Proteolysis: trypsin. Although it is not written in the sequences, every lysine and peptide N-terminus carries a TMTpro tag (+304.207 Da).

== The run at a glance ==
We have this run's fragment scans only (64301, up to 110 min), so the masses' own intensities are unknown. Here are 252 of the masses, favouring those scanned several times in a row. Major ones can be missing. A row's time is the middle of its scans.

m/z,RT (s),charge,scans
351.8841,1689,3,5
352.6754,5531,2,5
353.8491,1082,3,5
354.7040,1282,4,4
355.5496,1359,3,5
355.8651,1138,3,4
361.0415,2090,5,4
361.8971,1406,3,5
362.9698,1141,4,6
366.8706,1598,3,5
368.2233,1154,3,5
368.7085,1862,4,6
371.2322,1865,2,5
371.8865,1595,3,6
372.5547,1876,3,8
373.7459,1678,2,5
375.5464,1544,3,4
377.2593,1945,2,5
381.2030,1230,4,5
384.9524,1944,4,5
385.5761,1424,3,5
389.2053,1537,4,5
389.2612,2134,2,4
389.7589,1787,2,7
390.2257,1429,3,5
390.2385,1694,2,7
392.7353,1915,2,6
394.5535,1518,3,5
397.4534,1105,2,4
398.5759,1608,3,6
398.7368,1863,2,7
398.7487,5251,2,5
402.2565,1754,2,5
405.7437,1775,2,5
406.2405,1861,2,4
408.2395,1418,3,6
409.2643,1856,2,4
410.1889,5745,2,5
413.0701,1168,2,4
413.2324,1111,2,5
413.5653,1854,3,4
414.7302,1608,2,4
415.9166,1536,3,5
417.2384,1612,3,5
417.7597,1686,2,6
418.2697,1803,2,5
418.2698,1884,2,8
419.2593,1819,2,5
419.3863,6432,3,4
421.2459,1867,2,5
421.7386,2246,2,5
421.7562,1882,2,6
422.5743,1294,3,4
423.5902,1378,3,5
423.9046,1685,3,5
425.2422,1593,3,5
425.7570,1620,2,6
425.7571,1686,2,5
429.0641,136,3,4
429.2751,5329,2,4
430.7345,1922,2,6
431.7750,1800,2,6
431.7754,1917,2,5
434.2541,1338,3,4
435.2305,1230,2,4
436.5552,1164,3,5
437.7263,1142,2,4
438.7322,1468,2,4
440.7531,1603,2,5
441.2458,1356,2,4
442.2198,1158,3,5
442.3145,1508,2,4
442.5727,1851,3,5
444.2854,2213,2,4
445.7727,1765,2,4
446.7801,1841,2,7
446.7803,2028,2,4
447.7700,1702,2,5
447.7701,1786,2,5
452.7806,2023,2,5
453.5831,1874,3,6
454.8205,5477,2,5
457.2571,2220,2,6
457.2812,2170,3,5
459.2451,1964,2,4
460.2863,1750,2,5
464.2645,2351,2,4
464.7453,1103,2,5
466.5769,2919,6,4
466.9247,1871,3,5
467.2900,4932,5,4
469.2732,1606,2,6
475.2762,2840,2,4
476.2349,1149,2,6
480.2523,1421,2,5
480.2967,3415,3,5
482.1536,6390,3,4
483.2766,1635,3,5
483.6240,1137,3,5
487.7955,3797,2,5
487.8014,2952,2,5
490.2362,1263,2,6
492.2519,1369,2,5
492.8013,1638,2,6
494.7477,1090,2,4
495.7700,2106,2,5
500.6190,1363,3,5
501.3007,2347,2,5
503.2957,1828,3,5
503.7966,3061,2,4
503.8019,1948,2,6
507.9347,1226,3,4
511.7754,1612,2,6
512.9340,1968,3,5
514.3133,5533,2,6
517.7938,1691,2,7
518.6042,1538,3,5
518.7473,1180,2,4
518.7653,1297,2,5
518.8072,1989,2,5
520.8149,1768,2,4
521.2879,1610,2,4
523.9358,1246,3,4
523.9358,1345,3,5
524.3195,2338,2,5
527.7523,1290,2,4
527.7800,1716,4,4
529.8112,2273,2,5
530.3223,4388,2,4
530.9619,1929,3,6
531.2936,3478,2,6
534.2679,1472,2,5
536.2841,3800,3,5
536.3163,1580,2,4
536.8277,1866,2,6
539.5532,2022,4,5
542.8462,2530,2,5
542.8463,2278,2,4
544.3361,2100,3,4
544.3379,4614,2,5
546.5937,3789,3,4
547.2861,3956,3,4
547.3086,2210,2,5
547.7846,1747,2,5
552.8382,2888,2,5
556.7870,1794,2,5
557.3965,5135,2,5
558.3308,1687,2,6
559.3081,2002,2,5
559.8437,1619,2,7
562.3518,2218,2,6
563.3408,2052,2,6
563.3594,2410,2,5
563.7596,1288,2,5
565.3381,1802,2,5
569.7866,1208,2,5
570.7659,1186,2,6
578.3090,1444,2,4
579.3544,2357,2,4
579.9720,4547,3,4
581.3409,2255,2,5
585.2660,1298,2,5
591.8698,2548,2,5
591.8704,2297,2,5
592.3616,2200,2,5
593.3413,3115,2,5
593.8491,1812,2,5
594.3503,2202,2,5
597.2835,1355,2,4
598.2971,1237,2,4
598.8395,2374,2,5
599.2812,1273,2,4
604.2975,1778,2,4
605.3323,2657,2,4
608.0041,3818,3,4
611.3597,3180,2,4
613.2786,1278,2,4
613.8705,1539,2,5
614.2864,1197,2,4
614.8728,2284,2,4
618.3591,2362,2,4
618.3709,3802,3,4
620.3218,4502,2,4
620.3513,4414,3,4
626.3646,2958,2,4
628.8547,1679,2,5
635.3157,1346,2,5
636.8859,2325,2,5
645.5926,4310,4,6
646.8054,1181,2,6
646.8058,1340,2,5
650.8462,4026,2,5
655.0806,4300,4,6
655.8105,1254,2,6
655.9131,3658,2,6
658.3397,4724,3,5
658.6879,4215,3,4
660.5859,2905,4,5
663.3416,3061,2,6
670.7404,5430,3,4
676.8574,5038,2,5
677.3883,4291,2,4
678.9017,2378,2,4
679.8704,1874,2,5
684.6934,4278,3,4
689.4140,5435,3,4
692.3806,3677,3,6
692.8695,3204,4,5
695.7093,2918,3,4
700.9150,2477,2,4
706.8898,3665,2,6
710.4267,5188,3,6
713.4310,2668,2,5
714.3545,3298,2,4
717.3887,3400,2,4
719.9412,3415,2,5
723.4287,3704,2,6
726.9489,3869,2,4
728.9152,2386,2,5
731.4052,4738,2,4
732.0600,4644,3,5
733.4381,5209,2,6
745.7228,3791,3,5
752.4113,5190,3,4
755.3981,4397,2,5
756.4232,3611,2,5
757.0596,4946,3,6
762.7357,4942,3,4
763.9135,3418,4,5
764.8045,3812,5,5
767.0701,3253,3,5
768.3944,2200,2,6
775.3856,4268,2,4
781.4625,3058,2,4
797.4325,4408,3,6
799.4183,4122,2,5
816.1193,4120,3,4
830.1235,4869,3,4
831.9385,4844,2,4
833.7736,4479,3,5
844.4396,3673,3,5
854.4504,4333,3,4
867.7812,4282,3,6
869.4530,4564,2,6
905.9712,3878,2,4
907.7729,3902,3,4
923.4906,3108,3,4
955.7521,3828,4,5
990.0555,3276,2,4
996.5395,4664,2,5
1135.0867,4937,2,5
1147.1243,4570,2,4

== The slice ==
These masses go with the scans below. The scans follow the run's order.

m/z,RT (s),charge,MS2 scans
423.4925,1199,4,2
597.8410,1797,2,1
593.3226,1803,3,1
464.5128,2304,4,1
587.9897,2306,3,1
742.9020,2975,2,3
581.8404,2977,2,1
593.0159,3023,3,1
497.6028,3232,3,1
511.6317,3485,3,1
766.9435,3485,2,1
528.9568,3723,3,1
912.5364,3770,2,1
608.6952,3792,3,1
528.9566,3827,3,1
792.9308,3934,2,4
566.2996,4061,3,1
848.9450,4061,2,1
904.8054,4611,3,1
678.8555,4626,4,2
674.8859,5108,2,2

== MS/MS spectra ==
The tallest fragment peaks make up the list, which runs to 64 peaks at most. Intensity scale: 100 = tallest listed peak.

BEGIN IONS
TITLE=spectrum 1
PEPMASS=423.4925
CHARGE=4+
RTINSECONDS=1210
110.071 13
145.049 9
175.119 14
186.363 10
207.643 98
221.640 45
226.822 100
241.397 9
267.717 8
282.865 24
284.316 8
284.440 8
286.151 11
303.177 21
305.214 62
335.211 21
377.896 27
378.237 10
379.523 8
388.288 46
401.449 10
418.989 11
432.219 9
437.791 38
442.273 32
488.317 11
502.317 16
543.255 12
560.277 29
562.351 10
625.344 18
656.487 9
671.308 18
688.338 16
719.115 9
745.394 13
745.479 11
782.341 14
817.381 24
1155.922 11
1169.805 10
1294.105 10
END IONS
Explained peaks: y1 +R at 175.119; y2 +Q at 303.177; y3 +E at 432.219; y4 +Q at 560.277; y5 +Q at 688.338; y6 +E at 817.381; y7(2+) +K at 625.344; b1 +H at 442.273; b1(2+) at 221.640; b2(2+) +K at 437.791; b3(2+) +E at 502.317; b3(3+) at 335.211; b4(3+) +Q at 377.896; y2-NH3 at 286.151; y4-NH3 at 543.255; y5-NH3 at 671.308; precursor-H2O(4+) at 418.989; KE internal at 562.351; Imm-H at 110.071; intact tag at 305.214
Potential peptides:
1. HKEQQEQR (confidence 99%)

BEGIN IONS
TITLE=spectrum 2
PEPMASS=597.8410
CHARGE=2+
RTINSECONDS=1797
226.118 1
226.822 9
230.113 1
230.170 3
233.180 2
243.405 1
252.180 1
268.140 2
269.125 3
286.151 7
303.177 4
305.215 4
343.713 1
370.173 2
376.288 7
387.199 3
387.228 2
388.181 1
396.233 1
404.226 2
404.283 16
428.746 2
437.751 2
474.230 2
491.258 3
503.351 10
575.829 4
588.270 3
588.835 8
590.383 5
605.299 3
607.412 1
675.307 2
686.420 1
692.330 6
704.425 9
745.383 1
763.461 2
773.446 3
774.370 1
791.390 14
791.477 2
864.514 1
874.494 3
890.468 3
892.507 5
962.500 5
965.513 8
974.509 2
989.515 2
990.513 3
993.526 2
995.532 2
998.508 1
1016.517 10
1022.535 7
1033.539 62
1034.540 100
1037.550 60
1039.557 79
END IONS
Explained peaks: y2 +QR at 303.177; y3 +T at 404.226; y4 +S at 491.258; y5 +N at 605.299; y6 +S at 692.330; b1 +V at 404.283; b2 +V at 503.351; b3 +S at 590.383; b4 +N at 704.425; b6 +ST at 892.507; y2-NH3 at 286.151; y3-NH3 at 387.199; y4-NH3 at 474.230; y5-NH3 at 588.270; y6-NH3 at 675.307; y7-NH3 at 774.370; b4-H2O at 686.420; b5-H2O at 773.446; b6-H2O at 874.494; a1 at 376.288; a6 at 864.514; precursor-H2O(2+) at 588.835; VSNS internal at 388.181; intact tag at 305.215
Potential peptides:
1. VVSNSTQR (confidence 99%)

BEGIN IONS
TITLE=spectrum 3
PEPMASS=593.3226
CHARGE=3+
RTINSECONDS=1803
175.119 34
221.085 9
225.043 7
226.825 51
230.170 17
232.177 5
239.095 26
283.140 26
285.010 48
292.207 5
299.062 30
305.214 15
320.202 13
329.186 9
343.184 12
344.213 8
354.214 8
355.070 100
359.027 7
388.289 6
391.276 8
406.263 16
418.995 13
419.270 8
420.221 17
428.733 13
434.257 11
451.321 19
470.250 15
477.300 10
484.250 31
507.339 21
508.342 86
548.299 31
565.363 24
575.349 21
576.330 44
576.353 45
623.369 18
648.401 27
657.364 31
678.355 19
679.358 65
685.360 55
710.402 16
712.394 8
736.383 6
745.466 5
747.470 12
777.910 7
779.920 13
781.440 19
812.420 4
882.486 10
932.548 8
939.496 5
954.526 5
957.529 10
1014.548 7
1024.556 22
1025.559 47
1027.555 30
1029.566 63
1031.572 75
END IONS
Explained peaks: y1 +K at 451.321; y2 +N at 565.363; y3 +M[Oxidation] at 712.394; b1 +E at 434.257; b2 +N at 548.299; b3 +H at 685.360; b3(2+) at 343.184; b5(2+) +PG at 420.221; b6(2+) +Q at 484.250; y3-CH4SO at 648.401; y4-CH4SO at 747.470; y6-CH4SO at 932.548; a1 at 406.263; a3 at 657.364; intact tag at 305.214
Potential peptides:
1. ENHPGQVM[Oxidation]NK (confidence 99%)

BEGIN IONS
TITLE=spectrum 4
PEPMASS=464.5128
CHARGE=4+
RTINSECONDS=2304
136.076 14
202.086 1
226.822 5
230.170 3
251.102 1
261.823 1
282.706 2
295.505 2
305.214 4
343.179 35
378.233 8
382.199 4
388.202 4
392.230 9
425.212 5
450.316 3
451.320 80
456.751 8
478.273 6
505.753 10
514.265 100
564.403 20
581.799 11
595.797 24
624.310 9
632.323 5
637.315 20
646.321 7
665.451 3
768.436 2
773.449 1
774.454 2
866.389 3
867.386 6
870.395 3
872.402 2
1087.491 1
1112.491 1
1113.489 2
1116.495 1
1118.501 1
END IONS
Explained peaks: y1 +K at 451.320; y2 +I at 564.403; y2(2+) at 282.706; y3 +T at 665.451; b4(2+) at 392.230; b4(3+) at 261.823; b5(2+) +E at 456.751; b6(2+) +D at 514.265; b6(3+) at 343.179; b7(2+) +Y at 595.797; b8(2+) +T at 646.321; b6-NH3(2+) at 505.753; b8-H2O(2+) at 637.315; Imm-Y at 136.076; intact tag at 305.214
Potential peptides:
1. RANHEDYTIK (confidence 99%)

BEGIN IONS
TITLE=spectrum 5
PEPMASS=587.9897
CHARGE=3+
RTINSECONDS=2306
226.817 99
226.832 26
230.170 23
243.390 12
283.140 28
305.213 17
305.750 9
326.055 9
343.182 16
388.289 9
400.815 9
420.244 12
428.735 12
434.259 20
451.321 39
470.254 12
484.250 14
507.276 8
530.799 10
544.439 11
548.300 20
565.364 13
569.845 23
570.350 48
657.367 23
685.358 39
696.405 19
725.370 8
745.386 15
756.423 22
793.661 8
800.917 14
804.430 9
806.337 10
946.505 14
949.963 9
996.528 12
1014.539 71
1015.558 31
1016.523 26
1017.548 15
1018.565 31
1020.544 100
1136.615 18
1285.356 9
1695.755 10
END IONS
Relative to scan 3, this peptide measures about 16.00 Da lighter. Shared peaks include scan 3's b1, b2, b3, b3(2+), b6(2+), y1 and y2. Moved by the same mass: that scan's y3 to 696.405.
Explained peaks: y1 +K at 451.321; y2 +N at 565.364; y3 +M at 696.405; b1 +E at 434.259; b2 +N at 548.300; b3 +H at 685.358; b3(2+) at 343.182; b6(2+) +PGQ at 484.250; a3 at 657.367; PGQ internal at 283.140; intact tag at 305.213
Potential peptides:
1. ENHPGQVMNK (confidence 99%)

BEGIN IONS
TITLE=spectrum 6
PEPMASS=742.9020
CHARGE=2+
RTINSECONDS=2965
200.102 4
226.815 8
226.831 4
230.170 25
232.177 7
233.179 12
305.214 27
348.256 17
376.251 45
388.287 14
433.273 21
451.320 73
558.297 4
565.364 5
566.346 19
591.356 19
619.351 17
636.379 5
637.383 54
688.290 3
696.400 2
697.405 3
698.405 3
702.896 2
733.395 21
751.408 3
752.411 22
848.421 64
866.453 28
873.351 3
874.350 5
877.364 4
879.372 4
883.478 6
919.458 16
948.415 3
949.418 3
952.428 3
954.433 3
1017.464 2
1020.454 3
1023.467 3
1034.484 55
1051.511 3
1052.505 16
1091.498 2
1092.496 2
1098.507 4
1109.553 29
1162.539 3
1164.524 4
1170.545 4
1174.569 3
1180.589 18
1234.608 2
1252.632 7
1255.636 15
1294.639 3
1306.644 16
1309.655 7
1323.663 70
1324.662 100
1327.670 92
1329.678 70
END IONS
Explained peaks: y1 +K at 451.320; y2 +D at 566.346; y3 +A at 637.383; y4 +D at 752.411; y5 +N at 866.453; y7 +GW at 1109.553; b1 +A at 376.251; b2 +G at 433.273; b3 +W at 619.351; b4 +N at 733.395; b5 +D at 848.421; b6 +A at 919.458; b7 +D at 1034.484; b7-NH3 at 1017.464; a1 at 348.256; a3 at 591.356; intact tag at 305.214
Potential peptides:
1. AGWNDADK (confidence 99%)

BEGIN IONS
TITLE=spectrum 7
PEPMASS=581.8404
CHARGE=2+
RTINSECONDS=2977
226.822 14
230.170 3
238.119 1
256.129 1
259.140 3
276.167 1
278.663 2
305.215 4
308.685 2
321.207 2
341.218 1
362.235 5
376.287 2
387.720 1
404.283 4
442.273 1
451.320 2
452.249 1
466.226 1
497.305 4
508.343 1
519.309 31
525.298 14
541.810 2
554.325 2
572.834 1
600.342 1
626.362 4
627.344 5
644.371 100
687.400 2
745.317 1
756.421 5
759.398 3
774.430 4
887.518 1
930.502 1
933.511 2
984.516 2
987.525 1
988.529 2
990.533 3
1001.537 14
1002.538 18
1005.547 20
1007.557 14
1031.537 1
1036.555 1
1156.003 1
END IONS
Explained peaks: y2 +TR at 276.167; y6 at 644.371; y7 +D at 759.398; b1 +V at 404.283; b2 +D at 519.309; b4 +PA at 687.400; b5 +S at 774.430; b6 +I at 887.518; y2-NH3 at 259.140; y6-H2O at 626.362; y6-NH3 at 627.344; b5-H2O at 756.421; a1 at 376.287; precursor-H2O(2+) at 572.834; PAS-H2O internal at 238.119; PAS internal at 256.129; intact tag at 305.215
Potential peptides:
1. VDPASITR (confidence 98%)

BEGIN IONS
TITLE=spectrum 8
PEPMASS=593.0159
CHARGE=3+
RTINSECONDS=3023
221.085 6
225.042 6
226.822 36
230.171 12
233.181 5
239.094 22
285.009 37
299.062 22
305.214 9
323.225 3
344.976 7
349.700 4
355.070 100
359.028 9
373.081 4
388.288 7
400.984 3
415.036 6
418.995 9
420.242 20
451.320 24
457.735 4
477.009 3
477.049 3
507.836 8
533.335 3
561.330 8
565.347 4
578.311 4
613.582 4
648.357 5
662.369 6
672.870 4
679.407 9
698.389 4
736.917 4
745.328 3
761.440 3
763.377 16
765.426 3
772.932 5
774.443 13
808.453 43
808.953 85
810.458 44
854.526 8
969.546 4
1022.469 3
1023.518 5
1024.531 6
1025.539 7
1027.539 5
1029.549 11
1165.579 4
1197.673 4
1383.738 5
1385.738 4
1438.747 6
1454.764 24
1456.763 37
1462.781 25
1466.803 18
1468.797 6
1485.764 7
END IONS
Explained peaks: y1 +K at 451.320; y3(2+) +MK at 507.836; y4(2+) +D at 565.347; y6(2+) +VE at 679.407; b1 +D at 420.242; b3 +VE at 648.357; b4 +D at 763.377; intact tag at 305.214
Potential peptides:
1. DVEDMKK (confidence 90%)

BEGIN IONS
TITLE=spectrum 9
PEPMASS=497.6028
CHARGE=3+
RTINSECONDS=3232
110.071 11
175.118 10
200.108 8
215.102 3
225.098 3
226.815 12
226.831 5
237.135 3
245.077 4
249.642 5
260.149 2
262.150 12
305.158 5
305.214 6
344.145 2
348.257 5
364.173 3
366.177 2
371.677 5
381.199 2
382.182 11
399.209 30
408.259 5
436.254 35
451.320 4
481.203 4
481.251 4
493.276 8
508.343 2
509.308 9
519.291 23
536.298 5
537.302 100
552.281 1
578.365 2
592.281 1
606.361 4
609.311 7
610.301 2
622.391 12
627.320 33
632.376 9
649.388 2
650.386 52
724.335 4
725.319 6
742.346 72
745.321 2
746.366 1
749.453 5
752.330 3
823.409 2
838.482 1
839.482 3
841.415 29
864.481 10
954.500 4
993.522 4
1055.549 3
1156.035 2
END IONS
Explained peaks: y1 +R at 175.118; y2 +S at 262.150; y3 +H at 399.209; y3(2+) at 200.108; y4(2+) +V at 249.642; y5 +E at 627.320; y6 +D at 742.346; y6(2+) at 371.677; y7 +V at 841.415; y8 +I at 954.500; y9 +T at 1055.549; b1 +M at 436.254; b2 +T at 537.302; b3 +I at 650.386; b4 +V at 749.453; b5 +D at 864.481; b6 +E at 993.522; y3-H2O at 381.199; y3-NH3 at 382.182; y4-NH3 at 481.251; y5-H2O at 609.311; y5-H2O(2+) at 305.158; y6-H2O at 724.335; y6-NH3 at 725.319; y7-H2O at 823.409; b2-H2O at 519.291; b3-H2O at 632.376; a1 at 408.259; a2 at 509.308; a3 at 622.391; VD internal at 215.102; HS internal at 225.098; VH internal at 237.135; DE internal at 245.077; VDE internal at 344.145; EVH internal at 366.177; DEVH internal at 481.203; Imm-H at 110.071; intact tag at 305.214
Potential peptides:
1. MTIVDEVHSR (confidence 99%)

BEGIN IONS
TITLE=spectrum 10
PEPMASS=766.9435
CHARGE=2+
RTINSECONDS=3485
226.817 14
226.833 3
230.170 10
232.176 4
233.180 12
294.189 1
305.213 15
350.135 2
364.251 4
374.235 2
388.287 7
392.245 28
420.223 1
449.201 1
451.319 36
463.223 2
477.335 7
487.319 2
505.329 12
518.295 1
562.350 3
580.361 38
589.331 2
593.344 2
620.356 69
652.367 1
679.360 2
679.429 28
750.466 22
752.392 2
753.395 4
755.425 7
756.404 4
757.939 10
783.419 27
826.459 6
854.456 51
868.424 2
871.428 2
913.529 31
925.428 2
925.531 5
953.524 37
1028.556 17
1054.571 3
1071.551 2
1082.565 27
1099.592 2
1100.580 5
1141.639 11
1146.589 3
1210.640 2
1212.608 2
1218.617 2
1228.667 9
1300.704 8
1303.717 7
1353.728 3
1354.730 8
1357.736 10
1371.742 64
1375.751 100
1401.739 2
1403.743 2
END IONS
Explained peaks: y1 +K at 451.319; y2 +E at 580.361; y3 +V at 679.429; y4 +A at 750.466; y5 +Y at 913.529; y6 +D at 1028.556; y7 +I at 1141.639; b1 +S at 392.245; b2 +I at 505.329; b3 +D at 620.356; b4 +Y at 783.419; b5 +A at 854.456; b6 +V at 953.524; b7 +E at 1082.565; y2-H2O at 562.350; b2-H2O at 487.319; a1 at 364.251; a2 at 477.335; a4 at 755.425; a5 at 826.459; a6 at 925.531; a7 at 1054.571; precursor-H2O(2+) at 757.939; DYA internal at 350.135; DYAV internal at 449.201; intact tag at 305.213
Potential peptides:
1. SIDYAVEK (confidence 99%)

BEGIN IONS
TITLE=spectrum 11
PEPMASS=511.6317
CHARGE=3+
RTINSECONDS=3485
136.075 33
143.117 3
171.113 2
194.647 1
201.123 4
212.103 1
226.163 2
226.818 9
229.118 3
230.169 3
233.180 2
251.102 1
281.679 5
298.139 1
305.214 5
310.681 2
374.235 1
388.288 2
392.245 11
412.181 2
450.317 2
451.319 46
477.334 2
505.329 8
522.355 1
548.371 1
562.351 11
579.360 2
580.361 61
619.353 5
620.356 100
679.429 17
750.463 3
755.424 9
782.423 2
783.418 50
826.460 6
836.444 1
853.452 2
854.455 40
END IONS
Same neutral mass as scan 10, in a different charge state and at about the same time. Recurring here: that scan's b2, b3, b4, b5, y1, y2, y3 and y4.
Explained peaks: y1 +K at 451.319; y1(2+) at 226.163; y2 +E at 580.361; y3 +V at 679.429; y4 +A at 750.463; b1 +S at 392.245; b2 +I at 505.329; b3 +D at 620.356; b4 +Y at 783.418; b5 +A at 854.455; y2-H2O at 562.351; y2-H2O(2+) at 281.679; b5-H2O at 836.444; a2 at 477.334; a4 at 755.424; a5 at 826.460; AV-CO internal at 143.117; AV internal at 171.113; ID-CO internal at 201.123; ID internal at 229.118; Imm-Y at 136.075; intact tag at 305.214
Potential peptides:
1. SIDYAVEK (confidence 99%)

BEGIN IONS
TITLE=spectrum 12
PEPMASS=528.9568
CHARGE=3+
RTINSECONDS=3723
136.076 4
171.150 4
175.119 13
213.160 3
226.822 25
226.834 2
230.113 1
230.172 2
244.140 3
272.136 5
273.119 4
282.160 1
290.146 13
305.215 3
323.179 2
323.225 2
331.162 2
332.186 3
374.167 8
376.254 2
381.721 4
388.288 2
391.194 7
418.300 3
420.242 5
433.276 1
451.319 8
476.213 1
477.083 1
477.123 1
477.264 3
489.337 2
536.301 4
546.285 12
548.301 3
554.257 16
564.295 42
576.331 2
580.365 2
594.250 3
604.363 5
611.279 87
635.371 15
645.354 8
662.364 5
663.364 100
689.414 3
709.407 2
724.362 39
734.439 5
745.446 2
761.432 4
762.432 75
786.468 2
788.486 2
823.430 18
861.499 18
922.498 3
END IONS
Explained peaks: y1 +R at 175.119; y2 +D at 290.146; y3 +T at 391.194; y4 +Y at 554.257; y5 +G at 611.279; y6 +L at 724.362; y7 +V at 823.430; y8 +V at 922.498; b1 +D at 420.242; b2 +G at 477.264; b3 +S at 564.295; b4 +V at 663.364; b5 +V at 762.432; b6 +V at 861.499; y2-H2O at 272.136; y2-NH3 at 273.119; y3-NH3 at 374.167; y5-NH3 at 594.250; b3-H2O at 546.285; b4-H2O at 645.354; a3 at 536.301; a4 at 635.371; a5 at 734.439; VL internal at 213.160; Imm-Y at 136.076; intact tag at 305.215
Potential peptides:
1. DGSVVVLGYTDR (confidence 99%)

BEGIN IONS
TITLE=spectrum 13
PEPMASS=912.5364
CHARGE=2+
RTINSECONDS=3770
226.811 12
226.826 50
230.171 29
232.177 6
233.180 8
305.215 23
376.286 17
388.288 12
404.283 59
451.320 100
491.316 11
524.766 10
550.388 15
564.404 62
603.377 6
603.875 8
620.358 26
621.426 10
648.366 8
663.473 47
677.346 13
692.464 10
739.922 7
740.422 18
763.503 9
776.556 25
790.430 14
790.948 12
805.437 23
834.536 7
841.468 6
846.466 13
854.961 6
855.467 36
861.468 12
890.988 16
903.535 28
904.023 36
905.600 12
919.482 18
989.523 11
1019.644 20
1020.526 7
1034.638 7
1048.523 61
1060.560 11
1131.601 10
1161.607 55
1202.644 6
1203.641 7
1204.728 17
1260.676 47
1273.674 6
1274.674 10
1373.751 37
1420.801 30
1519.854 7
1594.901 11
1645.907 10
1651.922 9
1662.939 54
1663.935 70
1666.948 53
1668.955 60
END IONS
Explained peaks: y1 +K at 451.320; y2 +L at 564.404; y3 +V at 663.473; y4 +I at 776.556; y5 +E at 905.600; y6 +N at 1019.644; y8 +GQ at 1204.728; y10 +SE at 1420.801; b1 +V at 404.283; b2 +S at 491.316; b3 +E at 620.358; b5 +GQ at 805.437; b6 +N at 919.482; b7 +E at 1048.523; b8 +I at 1161.607; b9 +V at 1260.676; b10 +L at 1373.751; a1 at 376.286; a7 at 1020.526; precursor-H2O(2+) at 903.535; precursor-NH3(2+) at 904.023; intact tag at 305.215
Potential peptides:
1. VSEGQNEIVLK (confidence 99%)

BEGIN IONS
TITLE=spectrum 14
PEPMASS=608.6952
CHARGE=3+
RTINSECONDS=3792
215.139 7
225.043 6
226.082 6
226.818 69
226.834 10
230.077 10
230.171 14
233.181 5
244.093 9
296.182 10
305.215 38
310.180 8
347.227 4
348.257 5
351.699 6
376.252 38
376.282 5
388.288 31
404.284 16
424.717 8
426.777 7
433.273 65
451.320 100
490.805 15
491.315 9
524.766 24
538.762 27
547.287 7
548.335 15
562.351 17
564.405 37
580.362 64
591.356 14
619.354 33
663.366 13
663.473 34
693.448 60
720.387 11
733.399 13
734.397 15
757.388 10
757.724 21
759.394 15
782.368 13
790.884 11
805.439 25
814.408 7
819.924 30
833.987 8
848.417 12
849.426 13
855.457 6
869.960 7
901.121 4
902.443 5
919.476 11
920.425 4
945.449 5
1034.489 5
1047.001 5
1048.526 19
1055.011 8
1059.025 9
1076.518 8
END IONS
The same neutral mass as scan 13, in a different charge state and at about the same time. Shared peaks include that scan's b1, b2, b5, b6, b7, y1, y2 and y3.
Explained peaks: y1 +K at 451.320; y2 +L at 564.405; y3 +V at 663.473; b1 +V at 404.284; b2 +S at 491.315; b5 +EGQ at 805.439; b6 +N at 919.476; b7 +E at 1048.526; intact tag at 305.215
Potential peptides:
1. VSEGQNEIVLK (confidence 99%)

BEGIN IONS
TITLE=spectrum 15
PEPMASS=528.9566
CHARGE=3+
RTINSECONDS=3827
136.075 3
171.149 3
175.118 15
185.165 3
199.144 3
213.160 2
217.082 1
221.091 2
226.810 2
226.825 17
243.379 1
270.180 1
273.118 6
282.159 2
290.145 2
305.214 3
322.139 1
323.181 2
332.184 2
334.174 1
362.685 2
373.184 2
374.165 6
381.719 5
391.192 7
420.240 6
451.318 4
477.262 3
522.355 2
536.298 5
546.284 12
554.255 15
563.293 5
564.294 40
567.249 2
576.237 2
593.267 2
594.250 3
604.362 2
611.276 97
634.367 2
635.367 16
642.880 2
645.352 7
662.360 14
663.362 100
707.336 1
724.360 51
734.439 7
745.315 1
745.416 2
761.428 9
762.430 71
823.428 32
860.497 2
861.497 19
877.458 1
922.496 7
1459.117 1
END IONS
The same precursor as scan 12, but 2 min later. The peaks in common include scan 12's y1, y2, y3, y4, y5, y6, y7 and y8.
Explained peaks: y1 +R at 175.118; y2 +D at 290.145; y3 +T at 391.192; y4 +Y at 554.255; y5 +G at 611.276; y6 +L at 724.360; y6(2+) at 362.685; y7 +V at 823.428; y8 +V at 922.496; b1 +D at 420.240; b2 +G at 477.262; b3 +S at 564.294; b4 +V at 663.362; b5 +V at 762.430; b6 +V at 861.497; y2-NH3 at 273.118; y3-H2O at 373.184; y3-NH3 at 374.165; y5-H2O at 593.267; y5-NH3 at 594.250; y6-NH3 at 707.336; b3-H2O at 546.284; b4-H2O at 645.352; a3 at 536.298; a4 at 635.367; a5 at 734.439; VV-CO internal at 171.149; VL-CO internal at 185.165; VV internal at 199.144; VL internal at 213.160; TD internal at 217.082; GY internal at 221.091; VLG internal at 270.180; GYT internal at 322.139; LGY internal at 334.174; Imm-Y at 136.075; intact tag at 305.214
Potential peptides:
1. DGSVVVLGYTDR (confidence 99%)

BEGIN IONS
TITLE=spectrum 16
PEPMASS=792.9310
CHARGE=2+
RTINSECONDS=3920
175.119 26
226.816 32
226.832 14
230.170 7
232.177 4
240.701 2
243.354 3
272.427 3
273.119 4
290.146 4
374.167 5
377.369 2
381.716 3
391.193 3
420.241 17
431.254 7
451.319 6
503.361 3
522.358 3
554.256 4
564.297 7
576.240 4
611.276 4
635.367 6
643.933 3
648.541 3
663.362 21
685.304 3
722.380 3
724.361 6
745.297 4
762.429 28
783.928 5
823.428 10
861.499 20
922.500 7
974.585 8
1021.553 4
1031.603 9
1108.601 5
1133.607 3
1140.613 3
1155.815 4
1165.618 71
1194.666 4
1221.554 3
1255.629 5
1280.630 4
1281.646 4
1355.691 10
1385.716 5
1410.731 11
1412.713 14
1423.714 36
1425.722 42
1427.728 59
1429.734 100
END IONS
The same neutral mass as scan 15, in a different charge state, but 2 min later. Recurring here: that scan's y1, y2, y3, y4, y5, y6, y7 and y8.
Explained peaks: y1 +R at 175.119; y2 +D at 290.146; y3 +T at 391.193; y4 +Y at 554.256; y5 +G at 611.276; y6 +L at 724.361; y7 +V at 823.428; y8 +V at 922.500; y10 +SV at 1108.601; y11 +G at 1165.618; b1 +D at 420.241; b3 +GS at 564.297; b4 +V at 663.362; b5 +V at 762.429; b6 +V at 861.499; b7 +L at 974.585; b8 +G at 1031.603; b9 +Y at 1194.666; b11 +TD at 1410.731; y2-NH3 at 273.119; y3-NH3 at 374.167; a4 at 635.367; precursor-H2O(2+) at 783.928
Potential peptides:
1. DGSVVVLGYTDR (confidence 99%)

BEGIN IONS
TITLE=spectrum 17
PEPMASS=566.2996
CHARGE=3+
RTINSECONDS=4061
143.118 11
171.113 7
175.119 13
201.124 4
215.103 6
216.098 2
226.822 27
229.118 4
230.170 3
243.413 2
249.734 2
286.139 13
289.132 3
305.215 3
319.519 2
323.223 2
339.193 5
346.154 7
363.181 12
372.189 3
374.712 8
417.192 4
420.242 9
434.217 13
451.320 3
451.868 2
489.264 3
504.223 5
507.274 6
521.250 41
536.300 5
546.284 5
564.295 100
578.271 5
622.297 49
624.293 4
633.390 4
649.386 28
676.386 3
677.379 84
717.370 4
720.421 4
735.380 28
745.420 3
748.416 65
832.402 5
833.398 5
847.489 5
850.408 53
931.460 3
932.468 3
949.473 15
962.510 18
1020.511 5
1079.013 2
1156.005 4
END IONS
Explained peaks: y1 +R at 175.119; y3 +GM at 363.181; y4 +A at 434.217; y5 +S at 521.250; y6 +T at 622.297; y7 +L at 735.380; y8 +D at 850.408; y9 +V at 949.473; y10 +A at 1020.511; b1 +D at 420.242; b2 +S at 507.274; b3 +G at 564.295; b4 +I at 677.379; b5 +A at 748.416; b6 +V at 847.489; b7 +D at 962.510; y2-NH3 at 289.132; y3-NH3 at 346.154; y4-NH3 at 417.192; y5-NH3 at 504.223; y7-H2O at 717.370; y8-H2O at 832.402; y9-H2O at 931.460; b2-H2O at 489.264; b3-H2O at 546.284; a3 at 536.300; a4 at 649.386; a5 at 720.421; GI-CO internal at 143.118; GI internal at 171.113; DL-CO internal at 201.124; VD internal at 215.103; SAG internal at 216.098; DL internal at 229.118; AVD internal at 286.139; intact tag at 305.215; y8-H2O+i at 833.398
Potential peptides:
1. DSGIAVDLTSAGMR (confidence 99%)

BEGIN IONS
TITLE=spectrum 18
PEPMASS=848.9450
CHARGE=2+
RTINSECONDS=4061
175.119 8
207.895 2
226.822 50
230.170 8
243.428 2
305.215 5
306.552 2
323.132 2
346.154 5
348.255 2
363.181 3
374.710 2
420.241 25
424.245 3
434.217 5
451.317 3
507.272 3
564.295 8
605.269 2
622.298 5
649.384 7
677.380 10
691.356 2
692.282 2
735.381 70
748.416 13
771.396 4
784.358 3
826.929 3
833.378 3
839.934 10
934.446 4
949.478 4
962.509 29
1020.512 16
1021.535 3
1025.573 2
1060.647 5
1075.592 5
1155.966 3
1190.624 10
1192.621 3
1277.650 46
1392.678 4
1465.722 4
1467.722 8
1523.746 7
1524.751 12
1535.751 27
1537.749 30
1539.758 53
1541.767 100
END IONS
Same neutral mass as scan 17, at another charge and at about the same time. Shared peaks include scan 17's b7, y1, y3, y4, y6, y7, y9 and y10.
Explained peaks: y1 +R at 175.119; y3 +GM at 363.181; y4 +A at 434.217; y6 +TS at 622.298; y7 +L at 735.381; y9 +VD at 949.478; y10 +A at 1020.512; y12 +GI at 1190.624; y13 +S at 1277.650; b1 +D at 420.241; b2 +S at 507.272; b3 +G at 564.295; b4 +I at 677.380; b5 +A at 748.416; b7 +VD at 962.509; b8 +L at 1075.592; y3-NH3 at 346.154; y6-NH3 at 605.269; y8-NH3 at 833.378; a4 at 649.384; precursor-H2O(2+) at 839.934; intact tag at 305.215
Potential peptides:
1. DSGIAVDLTSAGMR (confidence 99%)

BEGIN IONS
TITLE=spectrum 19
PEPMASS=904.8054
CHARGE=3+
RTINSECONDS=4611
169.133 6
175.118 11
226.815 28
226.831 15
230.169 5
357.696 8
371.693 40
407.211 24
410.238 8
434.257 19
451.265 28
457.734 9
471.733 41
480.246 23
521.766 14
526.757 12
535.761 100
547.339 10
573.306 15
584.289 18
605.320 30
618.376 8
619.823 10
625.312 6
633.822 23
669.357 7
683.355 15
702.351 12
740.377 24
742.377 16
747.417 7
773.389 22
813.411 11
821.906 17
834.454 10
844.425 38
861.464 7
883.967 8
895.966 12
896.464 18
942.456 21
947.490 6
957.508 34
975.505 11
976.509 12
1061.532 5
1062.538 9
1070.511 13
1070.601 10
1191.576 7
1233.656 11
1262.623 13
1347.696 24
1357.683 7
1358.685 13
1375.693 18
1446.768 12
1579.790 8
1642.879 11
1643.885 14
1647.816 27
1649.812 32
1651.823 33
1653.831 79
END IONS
Explained peaks: y1 +R at 175.118; y5 at 573.306; y6 +E at 702.351; y7 +A at 773.389; y8 +A at 844.425; y9 +L at 957.508; y10 +L at 1070.601; y11 +Y at 1233.656; y12 +N at 1347.696; y13 +V at 1446.768; y15 +PV at 1642.879; b3 +NAD at 605.320; b4 +H at 742.377; b4(2+) at 371.693; b5 +A at 813.411; b5(2+) at 407.211; b6 +E at 942.456; b6(2+) at 471.733; b7 +Q at 1070.511; b7(2+) at 535.761; b8(2+) +P at 584.289; b9(2+) +V at 633.822; b10(2+) +V at 683.355; b11(2+) +N at 740.377; b12(2+) +Y at 821.906; b7-H2O(2+) at 526.757; b9-NH3(2+) at 625.312; PVVN internal at 410.238; y15+i at 1643.885
Potential peptides:
1. NADHAEQPVVNYLLAAEAAQQR (confidence 99%)

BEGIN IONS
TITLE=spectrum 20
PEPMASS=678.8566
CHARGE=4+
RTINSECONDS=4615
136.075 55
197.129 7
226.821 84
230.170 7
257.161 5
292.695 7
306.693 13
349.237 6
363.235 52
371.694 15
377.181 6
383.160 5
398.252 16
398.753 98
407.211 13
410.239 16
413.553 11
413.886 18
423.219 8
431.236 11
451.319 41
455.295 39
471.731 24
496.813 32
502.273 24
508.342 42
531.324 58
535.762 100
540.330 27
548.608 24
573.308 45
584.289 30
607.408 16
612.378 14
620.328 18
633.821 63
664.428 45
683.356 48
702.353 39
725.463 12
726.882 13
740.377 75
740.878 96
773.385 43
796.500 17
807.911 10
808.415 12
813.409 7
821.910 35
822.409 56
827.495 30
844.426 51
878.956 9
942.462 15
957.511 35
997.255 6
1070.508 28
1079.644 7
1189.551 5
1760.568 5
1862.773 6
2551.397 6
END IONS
The same neutral mass as scan 19, in a different charge state and at about the same time. Shared peaks include scan 19's b10(2+), b11(2+), b12(2+), y5, y6, y7, y8 and y9.
Explained peaks: y3 +QQR at 431.236; y4 +A at 502.273; y5 +A at 573.308; y6 +E at 702.353; y7 +A at 773.385; y8 +A at 844.426; y9 +L at 957.511; b4(2+) at 371.694; b5 +A at 813.409; b5(2+) at 407.211; b6 +E at 942.462; b6(2+) at 471.731; b7 +Q at 1070.508; b7(2+) at 535.762; b8(2+) +P at 584.289; b9(2+) +V at 633.821; b10(2+) +V at 683.356; b11(2+) +N at 740.377; b12(2+) +Y at 821.910; PV internal at 197.129; VNY internal at 377.181; PVVN internal at 410.239; Imm-Y at 136.075; b11(2+)+i at 740.878; b12(2+)+i at 822.409
Potential peptides:
1. NADHAEQPVVNYLLAAEAAQQR (confidence 99%)
Apparently also in the isolation window: HAVIALTSIYGVGK, charge 3, m/z 679.75; its peaks: y1 at 451.319; y2 at 508.342; y3 at 607.408; b3 at 612.378; y4 at 664.428; b4 at 725.463; b5 at 796.500; y5 at 827.495

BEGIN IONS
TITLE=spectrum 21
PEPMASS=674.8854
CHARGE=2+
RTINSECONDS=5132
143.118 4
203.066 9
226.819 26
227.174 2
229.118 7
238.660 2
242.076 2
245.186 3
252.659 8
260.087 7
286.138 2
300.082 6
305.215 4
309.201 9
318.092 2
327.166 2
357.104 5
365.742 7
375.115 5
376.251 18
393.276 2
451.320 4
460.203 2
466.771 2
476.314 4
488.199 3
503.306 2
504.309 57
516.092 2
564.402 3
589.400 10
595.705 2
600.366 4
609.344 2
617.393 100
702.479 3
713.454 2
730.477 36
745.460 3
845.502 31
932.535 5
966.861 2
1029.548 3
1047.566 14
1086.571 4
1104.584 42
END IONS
Explained peaks: y2 +LL at 245.186; b1 +A at 376.251; b2 +Q at 504.309; b3 +L at 617.393; b4 +L at 730.477; b5 +D at 845.502; b6 +S at 932.535; b7 +D at 1047.566; b8 +G at 1104.584; y2-H2O at 227.174; b3-NH3 at 600.366; b4-NH3 at 713.454; b7-H2O at 1029.548; b8-H2O at 1086.571; a2 at 476.314; a3 at 589.400; a4 at 702.479; DS internal at 203.066; LD internal at 229.118; SDG-H2O internal at 242.076; SDG internal at 260.087; DGL internal at 286.138; DSD-H2O internal at 300.082; DSD internal at 318.092; DSDG internal at 375.115; intact tag at 305.215
Potential peptides:
1. AQLLDSDGLL (confidence 99%)

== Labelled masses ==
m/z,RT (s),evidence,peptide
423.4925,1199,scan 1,HKEQQEQR
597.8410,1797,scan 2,VVSNSTQR
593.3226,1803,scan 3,ENHPGQVM[Oxidation]NK
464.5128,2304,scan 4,RANHEDYTIK
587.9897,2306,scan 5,ENHPGQVMNK
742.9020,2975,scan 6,AGWNDADK
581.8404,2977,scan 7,VDPASITR
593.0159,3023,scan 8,DVEDMKK
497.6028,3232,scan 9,MTIVDEVHSR
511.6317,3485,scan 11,SIDYAVEK
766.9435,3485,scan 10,SIDYAVEK
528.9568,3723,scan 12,DGSVVVLGYTDR
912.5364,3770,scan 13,VSEGQNEIVLK
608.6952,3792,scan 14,VSEGQNEIVLK
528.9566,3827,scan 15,DGSVVVLGYTDR
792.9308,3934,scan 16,DGSVVVLGYTDR
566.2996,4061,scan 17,DSGIAVDLTSAGMR
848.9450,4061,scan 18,DSGIAVDLTSAGMR
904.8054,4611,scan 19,NADHAEQPVVNYLLAAEAAQQR
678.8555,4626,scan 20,NADHAEQPVVNYLLAAEAAQQR
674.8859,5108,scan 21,AQLLDSDGLL